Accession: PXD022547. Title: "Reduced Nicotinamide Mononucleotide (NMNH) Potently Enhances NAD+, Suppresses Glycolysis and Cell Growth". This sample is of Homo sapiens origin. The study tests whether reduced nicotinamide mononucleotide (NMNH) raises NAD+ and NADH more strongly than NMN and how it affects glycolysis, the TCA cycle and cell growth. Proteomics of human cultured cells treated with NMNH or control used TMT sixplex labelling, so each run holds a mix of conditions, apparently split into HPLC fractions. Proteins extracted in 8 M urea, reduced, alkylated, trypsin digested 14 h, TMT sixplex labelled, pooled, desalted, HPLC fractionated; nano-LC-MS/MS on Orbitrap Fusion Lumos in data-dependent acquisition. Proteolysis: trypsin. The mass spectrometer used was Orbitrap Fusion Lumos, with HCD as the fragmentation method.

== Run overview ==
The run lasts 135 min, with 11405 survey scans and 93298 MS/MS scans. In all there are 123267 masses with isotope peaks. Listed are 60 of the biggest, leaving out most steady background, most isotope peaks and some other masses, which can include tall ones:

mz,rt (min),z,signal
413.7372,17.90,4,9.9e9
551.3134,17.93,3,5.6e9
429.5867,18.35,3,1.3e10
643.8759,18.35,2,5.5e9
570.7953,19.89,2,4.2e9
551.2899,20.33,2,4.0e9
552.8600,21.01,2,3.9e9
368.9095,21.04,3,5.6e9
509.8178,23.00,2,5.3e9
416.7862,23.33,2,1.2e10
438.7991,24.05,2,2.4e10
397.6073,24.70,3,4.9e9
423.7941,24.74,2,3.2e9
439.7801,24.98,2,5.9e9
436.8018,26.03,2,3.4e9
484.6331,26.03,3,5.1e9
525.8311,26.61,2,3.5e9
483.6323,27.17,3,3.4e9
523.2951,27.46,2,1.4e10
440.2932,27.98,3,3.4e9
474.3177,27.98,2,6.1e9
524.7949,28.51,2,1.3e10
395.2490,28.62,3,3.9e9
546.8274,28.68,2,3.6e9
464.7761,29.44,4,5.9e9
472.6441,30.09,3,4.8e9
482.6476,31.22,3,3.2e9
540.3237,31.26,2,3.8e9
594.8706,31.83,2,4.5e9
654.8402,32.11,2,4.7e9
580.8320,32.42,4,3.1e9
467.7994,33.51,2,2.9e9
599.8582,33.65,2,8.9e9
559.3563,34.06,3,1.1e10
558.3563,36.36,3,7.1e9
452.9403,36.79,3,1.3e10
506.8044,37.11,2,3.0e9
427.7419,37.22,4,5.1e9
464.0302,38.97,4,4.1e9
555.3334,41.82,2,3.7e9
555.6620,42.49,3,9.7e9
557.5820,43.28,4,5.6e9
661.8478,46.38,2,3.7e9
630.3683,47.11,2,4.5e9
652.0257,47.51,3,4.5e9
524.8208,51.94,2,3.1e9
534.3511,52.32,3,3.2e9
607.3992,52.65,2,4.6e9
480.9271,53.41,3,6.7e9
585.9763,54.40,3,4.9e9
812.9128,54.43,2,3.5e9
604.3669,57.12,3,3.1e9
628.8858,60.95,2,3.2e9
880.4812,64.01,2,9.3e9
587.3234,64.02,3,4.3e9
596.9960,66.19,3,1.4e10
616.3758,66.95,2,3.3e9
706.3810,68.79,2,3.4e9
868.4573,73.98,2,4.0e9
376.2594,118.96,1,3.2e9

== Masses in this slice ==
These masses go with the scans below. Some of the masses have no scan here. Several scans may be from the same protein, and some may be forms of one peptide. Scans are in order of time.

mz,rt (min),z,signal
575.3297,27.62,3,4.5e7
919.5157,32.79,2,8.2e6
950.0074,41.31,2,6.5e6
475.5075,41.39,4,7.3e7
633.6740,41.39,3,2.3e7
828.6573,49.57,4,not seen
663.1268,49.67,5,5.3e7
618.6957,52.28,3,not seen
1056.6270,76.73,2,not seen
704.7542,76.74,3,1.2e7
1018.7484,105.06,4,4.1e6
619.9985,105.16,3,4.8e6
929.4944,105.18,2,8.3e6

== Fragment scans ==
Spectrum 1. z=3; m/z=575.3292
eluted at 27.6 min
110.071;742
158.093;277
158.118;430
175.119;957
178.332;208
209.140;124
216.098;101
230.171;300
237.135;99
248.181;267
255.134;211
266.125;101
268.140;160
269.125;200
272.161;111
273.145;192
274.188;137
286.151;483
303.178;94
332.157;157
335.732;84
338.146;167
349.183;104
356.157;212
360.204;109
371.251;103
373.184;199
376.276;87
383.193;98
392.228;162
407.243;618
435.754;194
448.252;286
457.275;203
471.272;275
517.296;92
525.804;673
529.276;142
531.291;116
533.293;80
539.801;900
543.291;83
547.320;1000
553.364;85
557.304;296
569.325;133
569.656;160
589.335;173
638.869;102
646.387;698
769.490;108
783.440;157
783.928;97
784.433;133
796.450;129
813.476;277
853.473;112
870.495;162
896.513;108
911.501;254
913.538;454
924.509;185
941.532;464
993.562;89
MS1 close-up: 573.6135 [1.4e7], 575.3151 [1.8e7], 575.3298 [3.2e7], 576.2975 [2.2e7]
Ions assigned:
y1 +R 175.119
y3 +SS 349.183
y4 +V 448.252
y5 +V 547.320
y6 +V 646.387
y7 +H 783.440
y7 2+ 392.228
y9 +GA 911.501
b5 813.476
b5 2+ 407.243
b6 +G 870.495
b6 2+ 435.754
b7 +A 941.532
b7 2+ 471.272
b8 2+ +H 539.801
b9 2+ +V 589.335
b10 2+ +V 638.869
y1-NH3 158.093
y3-NH3 332.157
b3-NH3 553.364
b5-NH3 796.450
b6-NH3 853.473
b7-NH3 924.509
b8-NH3 2+ 531.291
a7 913.538
p-H2O 3+ 569.325
p-NH3 3+ 569.656
int HV-CO 209.140
int HV 237.135
int GAH 266.125
H immonium 110.071
cleaved tag 230.171
Interpretation: (tmt)-RLAQDGAHVVVSSR, 0.99
Source protein: Dehydrogenase/reductase SDR family member 4 (DHRS4, Q9BTZ2)

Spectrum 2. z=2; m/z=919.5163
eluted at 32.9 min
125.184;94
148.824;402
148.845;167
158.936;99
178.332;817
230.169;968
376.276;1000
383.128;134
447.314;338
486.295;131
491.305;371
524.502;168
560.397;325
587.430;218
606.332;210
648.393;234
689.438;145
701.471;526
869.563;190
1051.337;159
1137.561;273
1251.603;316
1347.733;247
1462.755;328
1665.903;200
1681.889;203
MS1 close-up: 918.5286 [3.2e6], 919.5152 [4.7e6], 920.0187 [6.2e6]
Ions assigned:
y1 +K(tmt) 376.276
y2 +D 491.305
y3 +N(deam) 606.332
y8 1137.561
y9 +N 1251.603
b1 +(tmt)-K(tmt) 587.430
b2 +N 701.471
b4 +PA 869.563
b8 1347.733
b9 +D 1462.755
cleaved tag 230.169
Interpretation: (tmt)-K(tmt)NPAAYEN(deam)DK(tmt), 0.99
Source protein: Cytochrome b-c1 complex subunit 8 (UQCRQ, O14949)

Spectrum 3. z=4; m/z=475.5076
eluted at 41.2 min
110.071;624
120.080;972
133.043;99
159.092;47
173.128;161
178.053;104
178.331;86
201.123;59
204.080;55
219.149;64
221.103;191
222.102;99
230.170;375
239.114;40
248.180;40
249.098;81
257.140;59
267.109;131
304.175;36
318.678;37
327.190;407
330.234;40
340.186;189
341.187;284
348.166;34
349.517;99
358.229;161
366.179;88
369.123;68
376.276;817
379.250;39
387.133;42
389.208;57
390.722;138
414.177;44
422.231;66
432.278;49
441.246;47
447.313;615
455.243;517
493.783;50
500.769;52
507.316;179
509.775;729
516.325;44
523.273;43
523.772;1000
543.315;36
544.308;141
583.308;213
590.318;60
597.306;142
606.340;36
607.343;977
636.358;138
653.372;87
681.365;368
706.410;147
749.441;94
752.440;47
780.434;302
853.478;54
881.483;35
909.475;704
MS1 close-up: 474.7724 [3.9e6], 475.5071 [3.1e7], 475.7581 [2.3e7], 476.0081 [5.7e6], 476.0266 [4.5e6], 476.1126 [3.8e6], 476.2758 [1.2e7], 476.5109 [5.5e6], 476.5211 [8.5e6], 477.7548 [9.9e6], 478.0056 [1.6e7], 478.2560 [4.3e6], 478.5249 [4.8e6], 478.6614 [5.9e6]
Ions assigned:
y1 +K(tmt) 376.276
y2 +A 447.313
y3 +C(cam) 607.343
y3 2+ 304.175
y4 +V 706.410
y5 +F 853.478
b1 +(tmt)-Q 358.229
b2 +W 544.308
b3 +H 681.365
b3 2+ 341.187
b4 +V 780.434
b4 2+ 390.722
b5 +E 909.475
b5 2+ 455.243
b6 2+ +H 523.772
b6 3+ 349.517
b7 2+ +F 597.306
y3-NH3 590.318
a1 330.234
a3 653.372
a4 752.440
a5 881.483
int EH-CO 239.114
int EH-H2O 249.098
int EH 267.109
int HVE-H2O 348.166
int HVE 366.179
int EHF 414.177
H immonium 110.071
F immonium 120.080
C(cam) immonium 133.043
W immonium 159.092
cleaved tag 230.170
Interpretation: (tmt)-QWHVEHFVC(cam)AK(tmt), 0.99
Source protein: LIM and senescent cell antigen-like-containing domain protein 1 (LIMS1, P48059) (or a close relative)

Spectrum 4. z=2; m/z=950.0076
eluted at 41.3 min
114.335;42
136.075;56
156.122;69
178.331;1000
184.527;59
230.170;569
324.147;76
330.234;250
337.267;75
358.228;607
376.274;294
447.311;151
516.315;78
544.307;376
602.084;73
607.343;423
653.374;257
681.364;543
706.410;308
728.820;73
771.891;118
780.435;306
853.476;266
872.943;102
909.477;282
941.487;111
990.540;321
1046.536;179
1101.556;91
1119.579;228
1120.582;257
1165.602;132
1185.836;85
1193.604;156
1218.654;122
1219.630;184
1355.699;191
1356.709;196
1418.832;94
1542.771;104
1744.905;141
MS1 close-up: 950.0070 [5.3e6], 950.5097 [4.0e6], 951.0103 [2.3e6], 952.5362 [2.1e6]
The same neutral mass as scan 3, in a different charge state and at about the same time. Recurring here: scan 3's b3, b4, b5, y1, y2, y3, y4 and y5.
Ions assigned:
y1 +K(tmt) 376.274
y2 +A 447.311
y3 +C(cam) 607.343
y4 +V 706.410
y5 +F 853.476
y6 +H 990.540
y7 +E 1119.579
y8 +V 1218.654
y9 +H 1355.699
b1 +(tmt)-Q 358.228
b2 +W 544.307
b3 +H 681.364
b4 +V 780.435
b5 +E 909.477
b6 +H 1046.536
b7 +F 1193.604
a1 330.234
a2 516.315
a3 653.374
a7 1165.602
p-NH3 2+ 941.487
int WH 324.147
cleaved tag 230.170
y7 13C 1120.582
y9 13C 1356.709
Interpretation: (tmt)-QWHVEHFVC(cam)AK(tmt), 0.99
Source protein: LIM and senescent cell antigen-like-containing domain protein 1 (LIMS1, P48059) (or a close relative)

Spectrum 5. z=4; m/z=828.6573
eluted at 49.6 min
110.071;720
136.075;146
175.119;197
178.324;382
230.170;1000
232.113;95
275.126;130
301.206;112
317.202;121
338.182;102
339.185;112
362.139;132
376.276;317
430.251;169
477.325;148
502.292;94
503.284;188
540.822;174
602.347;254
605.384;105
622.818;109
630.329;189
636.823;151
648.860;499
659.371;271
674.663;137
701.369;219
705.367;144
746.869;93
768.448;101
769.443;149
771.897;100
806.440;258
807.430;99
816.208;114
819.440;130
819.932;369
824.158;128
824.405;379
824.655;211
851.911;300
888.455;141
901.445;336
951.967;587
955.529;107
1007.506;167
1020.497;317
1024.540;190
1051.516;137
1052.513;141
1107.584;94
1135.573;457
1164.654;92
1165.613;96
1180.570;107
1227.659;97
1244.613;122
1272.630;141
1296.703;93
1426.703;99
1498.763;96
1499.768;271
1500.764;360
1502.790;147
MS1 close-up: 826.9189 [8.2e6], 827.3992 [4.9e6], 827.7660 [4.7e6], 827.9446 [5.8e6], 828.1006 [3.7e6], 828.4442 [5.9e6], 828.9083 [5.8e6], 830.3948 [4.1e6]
Ions assigned:
y1 +R 175.119
y8 2+ 540.822
y10 +SE 1296.703
y10 2+ 648.860
y12 2+ +MD 771.897
y13 2+ +C(cam) 851.911
y14 2+ +V 901.445
y15 2+ +T 951.967
y16 2+ +H 1020.497
b1 +(tmt)-S 317.202
b2 +W 503.284
b3 +V 602.347
b4 +G 659.371
b5 +F 806.440
b8 +SGG 1007.506
b9 +Q 1135.573
b10 +H 1272.630
b10 2+ 636.823
b12-H2O 2+ 746.869
a9 1107.584
p-H2O 4+ 824.158
p-NH3 4+ 824.405
int HH 275.126
int HTV 338.182
H immonium 110.071
Y immonium 136.075
cleaved tag 230.170
p-NH3 4+ 13C 824.655
Interpretation: (tmt)-SWVGFSGGQHHTVC(cam)MDSEGK(tmt)AYSLGR, 0.99
Source protein: Regulator of chromosome condensation (RCC1, P18754)
Apparently also in the isolation window: (tmt)-AEAEAWYQTK(tmt) (2+, m/z 827.94): y1 376.276, b2 430.251, y2 477.325, y3 605.384, b4 630.329, b5 701.369, y4 768.448

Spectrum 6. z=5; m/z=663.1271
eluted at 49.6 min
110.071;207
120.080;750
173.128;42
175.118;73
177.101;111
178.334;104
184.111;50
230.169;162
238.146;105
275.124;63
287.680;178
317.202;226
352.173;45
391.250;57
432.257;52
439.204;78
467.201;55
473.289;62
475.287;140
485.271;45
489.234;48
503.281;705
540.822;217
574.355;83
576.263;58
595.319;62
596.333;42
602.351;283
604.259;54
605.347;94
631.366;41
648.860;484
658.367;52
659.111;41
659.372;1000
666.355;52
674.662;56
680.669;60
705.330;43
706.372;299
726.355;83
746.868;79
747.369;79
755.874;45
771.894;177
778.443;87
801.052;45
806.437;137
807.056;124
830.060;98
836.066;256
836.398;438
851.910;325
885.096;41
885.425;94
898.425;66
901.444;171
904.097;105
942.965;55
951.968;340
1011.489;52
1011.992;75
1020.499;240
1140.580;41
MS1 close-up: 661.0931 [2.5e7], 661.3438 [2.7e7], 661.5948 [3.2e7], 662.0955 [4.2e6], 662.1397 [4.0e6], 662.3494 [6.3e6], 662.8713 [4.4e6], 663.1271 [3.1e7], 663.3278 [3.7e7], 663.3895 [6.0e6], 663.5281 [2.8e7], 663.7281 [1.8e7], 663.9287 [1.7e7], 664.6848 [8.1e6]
The same neutral mass as scan 5, at another charge and at about the same time. Shared peaks include that scan's y1, y8 2+, y10 2+, y12 2+, y13 2+, y14 2+, y15 2+ and y16 2+.
Ions assigned:
y1 +R 175.118
y4 +SLG 432.257
y5 +Y 595.319
y6 +A 666.355
y8 2+ +GK(tmt) 540.822
y9 2+ +E 605.347
y10 2+ +S 648.860
y11 2+ +D 706.372
y12 2+ +M 771.894
y13 2+ +C(cam) 851.910
y14 2+ +V 901.444
y15 2+ +T 951.968
y16 2+ +H 1020.499
y16 3+ 680.669
y17 3+ +H 726.355
y20 3+ +GGQ 807.056
y21 3+ +S 836.066
y22 3+ +F 885.096
y23 3+ +G 904.097
b1 +(tmt)-S 317.202
b2 +W 503.281
b3 +V 602.351
b4 +G 659.372
b5 +F 806.437
b12 2+ 755.874
b14 2+ +VC(cam) 885.425
y9-H2O 2+ 596.333
y15-H2O 2+ 942.965
y16-H2O 2+ 1011.489
y16-NH3 2+ 1011.992
b2-H2O 485.271
b12-H2O 2+ 746.868
b12-NH3 2+ 747.369
a2 475.287
a3 574.355
a5 778.443
int HH 275.124
int SEGK(tmt) 631.366
H immonium 110.071
F immonium 120.080
cleaved tag 230.169
y21 3+ 13C 836.398
Interpretation: (tmt)-SWVGFSGGQHHTVC(cam)MDSEGK(tmt)AYSLGR, 0.99
Source protein: Regulator of chromosome condensation (RCC1, P18754)

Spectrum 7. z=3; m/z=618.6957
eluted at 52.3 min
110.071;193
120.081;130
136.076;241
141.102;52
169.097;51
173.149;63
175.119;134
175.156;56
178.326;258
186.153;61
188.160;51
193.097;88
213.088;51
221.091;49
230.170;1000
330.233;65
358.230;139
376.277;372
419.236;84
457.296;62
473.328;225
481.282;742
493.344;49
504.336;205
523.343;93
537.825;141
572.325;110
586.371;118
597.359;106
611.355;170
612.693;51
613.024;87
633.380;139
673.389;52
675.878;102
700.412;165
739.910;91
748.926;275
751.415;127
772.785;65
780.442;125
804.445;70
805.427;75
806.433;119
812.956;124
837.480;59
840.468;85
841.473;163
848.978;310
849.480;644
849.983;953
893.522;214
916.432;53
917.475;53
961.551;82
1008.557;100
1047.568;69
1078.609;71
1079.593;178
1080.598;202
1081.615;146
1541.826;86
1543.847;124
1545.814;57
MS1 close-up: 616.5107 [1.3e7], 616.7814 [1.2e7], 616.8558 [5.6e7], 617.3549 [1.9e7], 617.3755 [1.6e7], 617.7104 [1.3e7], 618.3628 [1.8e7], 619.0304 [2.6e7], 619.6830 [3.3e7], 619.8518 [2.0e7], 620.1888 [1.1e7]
Ions assigned:
y1 +K(tmt) 376.277
y2 +Q 504.336
y3 +E 633.380
y4 +F 780.442
y5 +L 893.522
y6 +D 1008.557
y8 2+ +MK(tmt) 748.926
b1 +(tmt)-Q 358.230
b4 +MK(tmt)D 961.551
b4 2+ 481.282
b5 2+ +L 537.825
b6 2+ +F 611.355
b7 2+ +E 675.878
b8 2+ +Q 739.910
a1 330.233
p-H2O 3+ 612.693
p-NH3 3+ 613.024
F immonium 120.081
cleaved tag 230.170
Interpretation: (tmt)-QMK(tmt)DLFEQK(tmt), 0.99
Source protein: Early endosome antigen 1 (EEA1, Q15075)

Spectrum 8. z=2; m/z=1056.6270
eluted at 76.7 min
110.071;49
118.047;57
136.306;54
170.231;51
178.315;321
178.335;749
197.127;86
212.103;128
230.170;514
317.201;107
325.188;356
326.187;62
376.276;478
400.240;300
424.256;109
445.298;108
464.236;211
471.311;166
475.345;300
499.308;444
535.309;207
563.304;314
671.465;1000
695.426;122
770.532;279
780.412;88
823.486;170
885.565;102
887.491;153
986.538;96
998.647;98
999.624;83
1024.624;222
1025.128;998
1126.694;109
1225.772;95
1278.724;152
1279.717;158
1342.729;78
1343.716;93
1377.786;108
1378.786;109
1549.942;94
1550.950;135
Ions assigned:
y1 +K(tmt) 376.276
y2 +V 475.345
y4 +PV 671.465
y5 +V 770.532
y6 +D 885.565
y7 +L 998.647
y8 +Q 1126.694
y9 +V 1225.772
y12 +PVQ 1549.942
b1 +(tmt)-S 317.201
b2 +M(ox) 464.236
b3 +V 563.304
b6 +PVQ 887.491
b7 +V 986.538
b10 +QLD 1342.729
b2-CH4SO 400.240
b3-CH4SO 499.308
b5-CH4SO 695.426
b6-CH4SO 823.486
b10-CH4SO 1278.724
b11-CH4SO 1377.786
a3 535.309
p-CH4SO 2+ 1024.624
int PVQ 325.188
int VPVQ 424.256
cleaved tag 230.170
b10-CH4SO 13C 1279.717
b11-CH4SO 13C 1378.786
y12 13C 1550.950
Interpretation: (tmt)-SM(ox)VPVQVQLDVPVVK(tmt), 0.99
Source protein: Regulator of chromosome condensation (RCC1, P18754)

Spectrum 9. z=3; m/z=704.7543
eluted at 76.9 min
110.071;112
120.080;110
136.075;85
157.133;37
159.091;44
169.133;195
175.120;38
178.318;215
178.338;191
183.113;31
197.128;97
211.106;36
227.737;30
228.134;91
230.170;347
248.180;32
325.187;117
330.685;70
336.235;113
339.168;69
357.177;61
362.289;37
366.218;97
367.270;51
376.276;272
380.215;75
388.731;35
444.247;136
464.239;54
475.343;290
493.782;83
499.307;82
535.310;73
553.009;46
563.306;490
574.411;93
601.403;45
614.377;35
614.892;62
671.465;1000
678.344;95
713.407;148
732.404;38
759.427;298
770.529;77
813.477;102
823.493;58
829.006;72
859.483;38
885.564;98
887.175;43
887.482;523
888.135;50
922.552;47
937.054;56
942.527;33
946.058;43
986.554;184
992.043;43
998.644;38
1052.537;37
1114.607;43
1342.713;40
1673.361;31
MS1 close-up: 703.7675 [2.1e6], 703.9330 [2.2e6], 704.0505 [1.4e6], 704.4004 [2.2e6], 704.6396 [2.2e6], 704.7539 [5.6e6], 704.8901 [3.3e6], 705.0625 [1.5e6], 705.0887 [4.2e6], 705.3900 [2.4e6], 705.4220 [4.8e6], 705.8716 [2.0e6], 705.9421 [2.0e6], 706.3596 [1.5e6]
The same neutral mass as scan 8, at another charge and at about the same time. Shared peaks include that scan's b7, b10, y1, y2, y4, y5, y6 and y7.
Ions assigned:
y1 +K(tmt) 376.276
y2 +V 475.343
y3 +V 574.411
y4 +P 671.465
y4 2+ 336.235
y5 +V 770.529
y6 +D 885.564
y7 +L 998.644
b2 +(tmt)-SM(ox) 464.239
b3 +V 563.306
b5 +PV 759.427
b6 +Q 887.482
b7 +V 986.554
b8 +Q 1114.607
b10 +LD 1342.713
b3-CH4SO 499.307
b7-CH4SO 922.552
a3 535.310
int VP-CO 169.133
int VP 197.128
int VQ 228.134
int PVQ 325.187
int QLD 357.177
cleaved tag 230.170
Interpretation: (tmt)-SM(ox)VPVQVQLDVPVVK(tmt), 0.99
Source protein: Regulator of chromosome condensation (RCC1, P18754)

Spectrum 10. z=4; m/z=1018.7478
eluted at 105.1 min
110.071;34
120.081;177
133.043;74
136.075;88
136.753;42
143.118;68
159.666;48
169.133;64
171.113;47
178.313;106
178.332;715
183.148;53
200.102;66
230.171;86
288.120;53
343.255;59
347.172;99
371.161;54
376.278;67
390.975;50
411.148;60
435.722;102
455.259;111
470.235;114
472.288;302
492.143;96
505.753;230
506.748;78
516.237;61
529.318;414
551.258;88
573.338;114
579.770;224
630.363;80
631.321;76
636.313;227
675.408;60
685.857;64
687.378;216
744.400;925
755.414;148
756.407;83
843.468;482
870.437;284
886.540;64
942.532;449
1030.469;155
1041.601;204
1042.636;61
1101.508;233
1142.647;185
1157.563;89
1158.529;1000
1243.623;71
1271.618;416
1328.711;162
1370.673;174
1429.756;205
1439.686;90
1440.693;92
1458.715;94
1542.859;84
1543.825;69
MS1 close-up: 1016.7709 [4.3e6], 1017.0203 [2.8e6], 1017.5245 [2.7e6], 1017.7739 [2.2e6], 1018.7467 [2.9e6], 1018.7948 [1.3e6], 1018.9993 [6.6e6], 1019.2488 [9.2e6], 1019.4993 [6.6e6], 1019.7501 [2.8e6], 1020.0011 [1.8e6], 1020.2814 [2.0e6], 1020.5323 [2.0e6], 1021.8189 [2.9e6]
Ions assigned:
y4 472.288
y5 +T 573.338
y6 +G 630.363
y7 +G 687.378
y8 +G 744.400
y9 +V 843.468
y10 +V 942.532
y11 +V 1041.601
y12 +T 1142.647
y14 +GE 1328.711
y15 +T 1429.756
y16 +I 1542.859
b1 +(tmt)-L 343.255
b3 +GE 529.318
b5 +PE 755.414
b6 +D 870.437
b7 +C(cam) 1030.469
b8 +A 1101.508
b9 +G 1158.529
b10 +I 1271.618
b11 +V 1370.673
y4-NH3 455.259
b12-H2O 1439.686
a10 1243.623
int GI-CO 143.118
int GI 171.113
int TGE 288.120
int C(cam)SED 492.143
F immonium 120.081
C(cam) immonium 133.043
Y immonium 136.075
cleaved tag 230.171
b12-H2O 13C 1440.693
Interpretation: (tmt)-LGEPEDC(cam)AGIVSFLC(cam)SEDASYITGETVVVGGGTPSRL, 0.99
Source protein: Dehydrogenase/reductase SDR family member 4 (DHRS4, Q9BTZ2)

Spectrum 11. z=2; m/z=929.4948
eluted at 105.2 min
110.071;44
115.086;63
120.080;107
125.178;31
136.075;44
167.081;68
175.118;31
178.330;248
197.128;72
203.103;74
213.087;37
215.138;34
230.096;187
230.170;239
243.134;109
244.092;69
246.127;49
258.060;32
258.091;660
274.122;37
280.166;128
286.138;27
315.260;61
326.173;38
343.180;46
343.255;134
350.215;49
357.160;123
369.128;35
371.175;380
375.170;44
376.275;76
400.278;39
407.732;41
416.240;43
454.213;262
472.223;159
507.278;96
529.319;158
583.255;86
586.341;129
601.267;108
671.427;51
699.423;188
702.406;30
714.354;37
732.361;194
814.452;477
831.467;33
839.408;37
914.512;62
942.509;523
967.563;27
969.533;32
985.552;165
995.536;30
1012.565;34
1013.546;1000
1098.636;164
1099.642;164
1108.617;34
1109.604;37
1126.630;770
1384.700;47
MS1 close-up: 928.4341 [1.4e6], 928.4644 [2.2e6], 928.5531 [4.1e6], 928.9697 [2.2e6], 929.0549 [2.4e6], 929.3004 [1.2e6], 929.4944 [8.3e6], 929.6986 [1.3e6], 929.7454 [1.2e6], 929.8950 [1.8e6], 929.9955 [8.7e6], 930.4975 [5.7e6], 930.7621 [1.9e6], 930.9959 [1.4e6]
Ions assigned:
y6 732.361
b1 +(tmt)-I 343.255
b2 +G 400.278
b3 +E 529.319
b4 +G 586.341
b5 +L 699.423
b6 +D 814.452
b7 +Q 942.509
b8 +A 1013.546
b9 +L 1126.630
y2-H2O 243.134
y6-H2O 714.354
b8-H2O 995.536
b9-H2O 1108.617
b9-NH3 1109.604
a1 315.260
a5 671.427
a7 914.512
a8 985.552
a9 1098.636
int LT-H2O 197.128
int LT 215.138
int PC(cam)-CO 230.096
int DQ 244.092
int C(cam)L-CO 246.127
int PC(cam) 258.091
int C(cam)L 274.122
int GLD 286.138
int C(cam)LT-H2O 357.160
int LPC(cam) 371.175
int C(cam)LT 375.170
int PC(cam)LT 472.223
int PC(cam)LTE 601.267
cleaved tag 230.170
a9 13C 1099.642
Interpretation: (tmt)-IGEGLDQALPC(cam)LTEL, 0.99
Source protein: U2 small nuclear ribonucleoprotein A' (SNRPA1, P09661)

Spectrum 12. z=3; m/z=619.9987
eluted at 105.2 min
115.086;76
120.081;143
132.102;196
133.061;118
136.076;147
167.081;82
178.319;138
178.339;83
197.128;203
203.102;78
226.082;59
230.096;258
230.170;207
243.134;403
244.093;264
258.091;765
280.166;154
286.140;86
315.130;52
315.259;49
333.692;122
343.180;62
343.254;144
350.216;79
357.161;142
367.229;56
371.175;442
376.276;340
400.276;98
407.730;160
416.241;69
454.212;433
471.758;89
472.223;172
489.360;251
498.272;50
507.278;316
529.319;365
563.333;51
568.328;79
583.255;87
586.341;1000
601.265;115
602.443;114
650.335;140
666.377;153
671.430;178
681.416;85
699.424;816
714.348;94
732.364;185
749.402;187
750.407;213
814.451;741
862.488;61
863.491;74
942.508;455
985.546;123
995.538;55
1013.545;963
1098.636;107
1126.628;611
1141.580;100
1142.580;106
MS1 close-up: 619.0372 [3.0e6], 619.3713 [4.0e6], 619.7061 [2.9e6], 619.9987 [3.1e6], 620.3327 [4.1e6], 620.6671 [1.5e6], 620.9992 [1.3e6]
Same neutral mass as scan 11, in a different charge state and at about the same time. Shared peaks include that scan's b3, b4, b5, b6, b7, b8, b9 and y6.
Ions assigned:
y1 +L 132.102
y6 732.364
b1 +(tmt)-I 343.254
b2 +G 400.276
b3 +E 529.319
b4 +G 586.341
b5 +L 699.424
b6 +D 814.451
b7 +Q 942.508
b8 +A 1013.545
b9 +L 1126.628
y2-H2O 243.134
y6-H2O 714.348
b4-H2O 568.328
b5-H2O 681.416
b8-H2O 995.538
a1 315.259
a5 671.430
a8 985.546
a9 1098.636
int PC(cam)-CO 230.096
int DQ 244.093
int PC(cam) 258.091
int GLD 286.140
int DQA 315.130
int LPC(cam) 371.175
int PC(cam)LT 472.223
int PC(cam)LTE 601.265
cleaved tag 230.170
Interpretation: (tmt)-IGEGLDQALPC(cam)LTEL, 0.99
Source protein: U2 small nuclear ribonucleoprotein A' (SNRPA1, P09661)

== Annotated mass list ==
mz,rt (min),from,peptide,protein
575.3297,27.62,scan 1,(tmt)-RLAQDGAHVVVSSR,DHRS4
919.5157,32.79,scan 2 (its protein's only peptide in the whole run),(tmt)-K(tmt)NPAAYEN(deam)DK(tmt),UQCRQ (rests on one peptide)
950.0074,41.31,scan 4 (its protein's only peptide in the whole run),(tmt)-QWHVEHFVC(cam)AK(tmt),LIMS1 (or a close relative) (rests on one peptide)
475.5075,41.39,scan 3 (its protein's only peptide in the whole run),(tmt)-QWHVEHFVC(cam)AK(tmt),LIMS1 (or a close relative) (rests on one peptide)
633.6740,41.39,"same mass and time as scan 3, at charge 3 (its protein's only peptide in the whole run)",(tmt)-QWHVEHFVC(cam)AK(tmt),LIMS1 (or a close relative) (rests on one peptide)
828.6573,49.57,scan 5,(tmt)-SWVGFSGGQHHTVC(cam)MDSEGK(tmt)AYSLGR,RCC1
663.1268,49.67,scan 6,(tmt)-SWVGFSGGQHHTVC(cam)MDSEGK(tmt)AYSLGR,RCC1
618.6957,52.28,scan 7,(tmt)-QMK(tmt)DLFEQK(tmt),EEA1
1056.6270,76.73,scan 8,(tmt)-SM(ox)VPVQVQLDVPVVK(tmt),RCC1
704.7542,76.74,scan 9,(tmt)-SM(ox)VPVQVQLDVPVVK(tmt),RCC1
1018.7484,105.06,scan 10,(tmt)-LGEPEDC(cam)AGIVSFLC(cam)SEDASYITGETVVVGGGTPSRL,DHRS4
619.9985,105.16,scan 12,(tmt)-IGEGLDQALPC(cam)LTEL,SNRPA1
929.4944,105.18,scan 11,(tmt)-IGEGLDQALPC(cam)LTEL,SNRPA1

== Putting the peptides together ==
- Scans 1 and 10: 2 peptides of Dehydrogenase/reductase SDR family member 4 (DHRS4, Q9BTZ2). These scans cover residues 51-64 and 242-278 of its 278 residues.
- Scans 5, 6, 8 and 9: 2 peptides of Regulator of chromosome condensation (RCC1, P18754). These scans cover residues 162-176 and 295-320 of its 421 residues.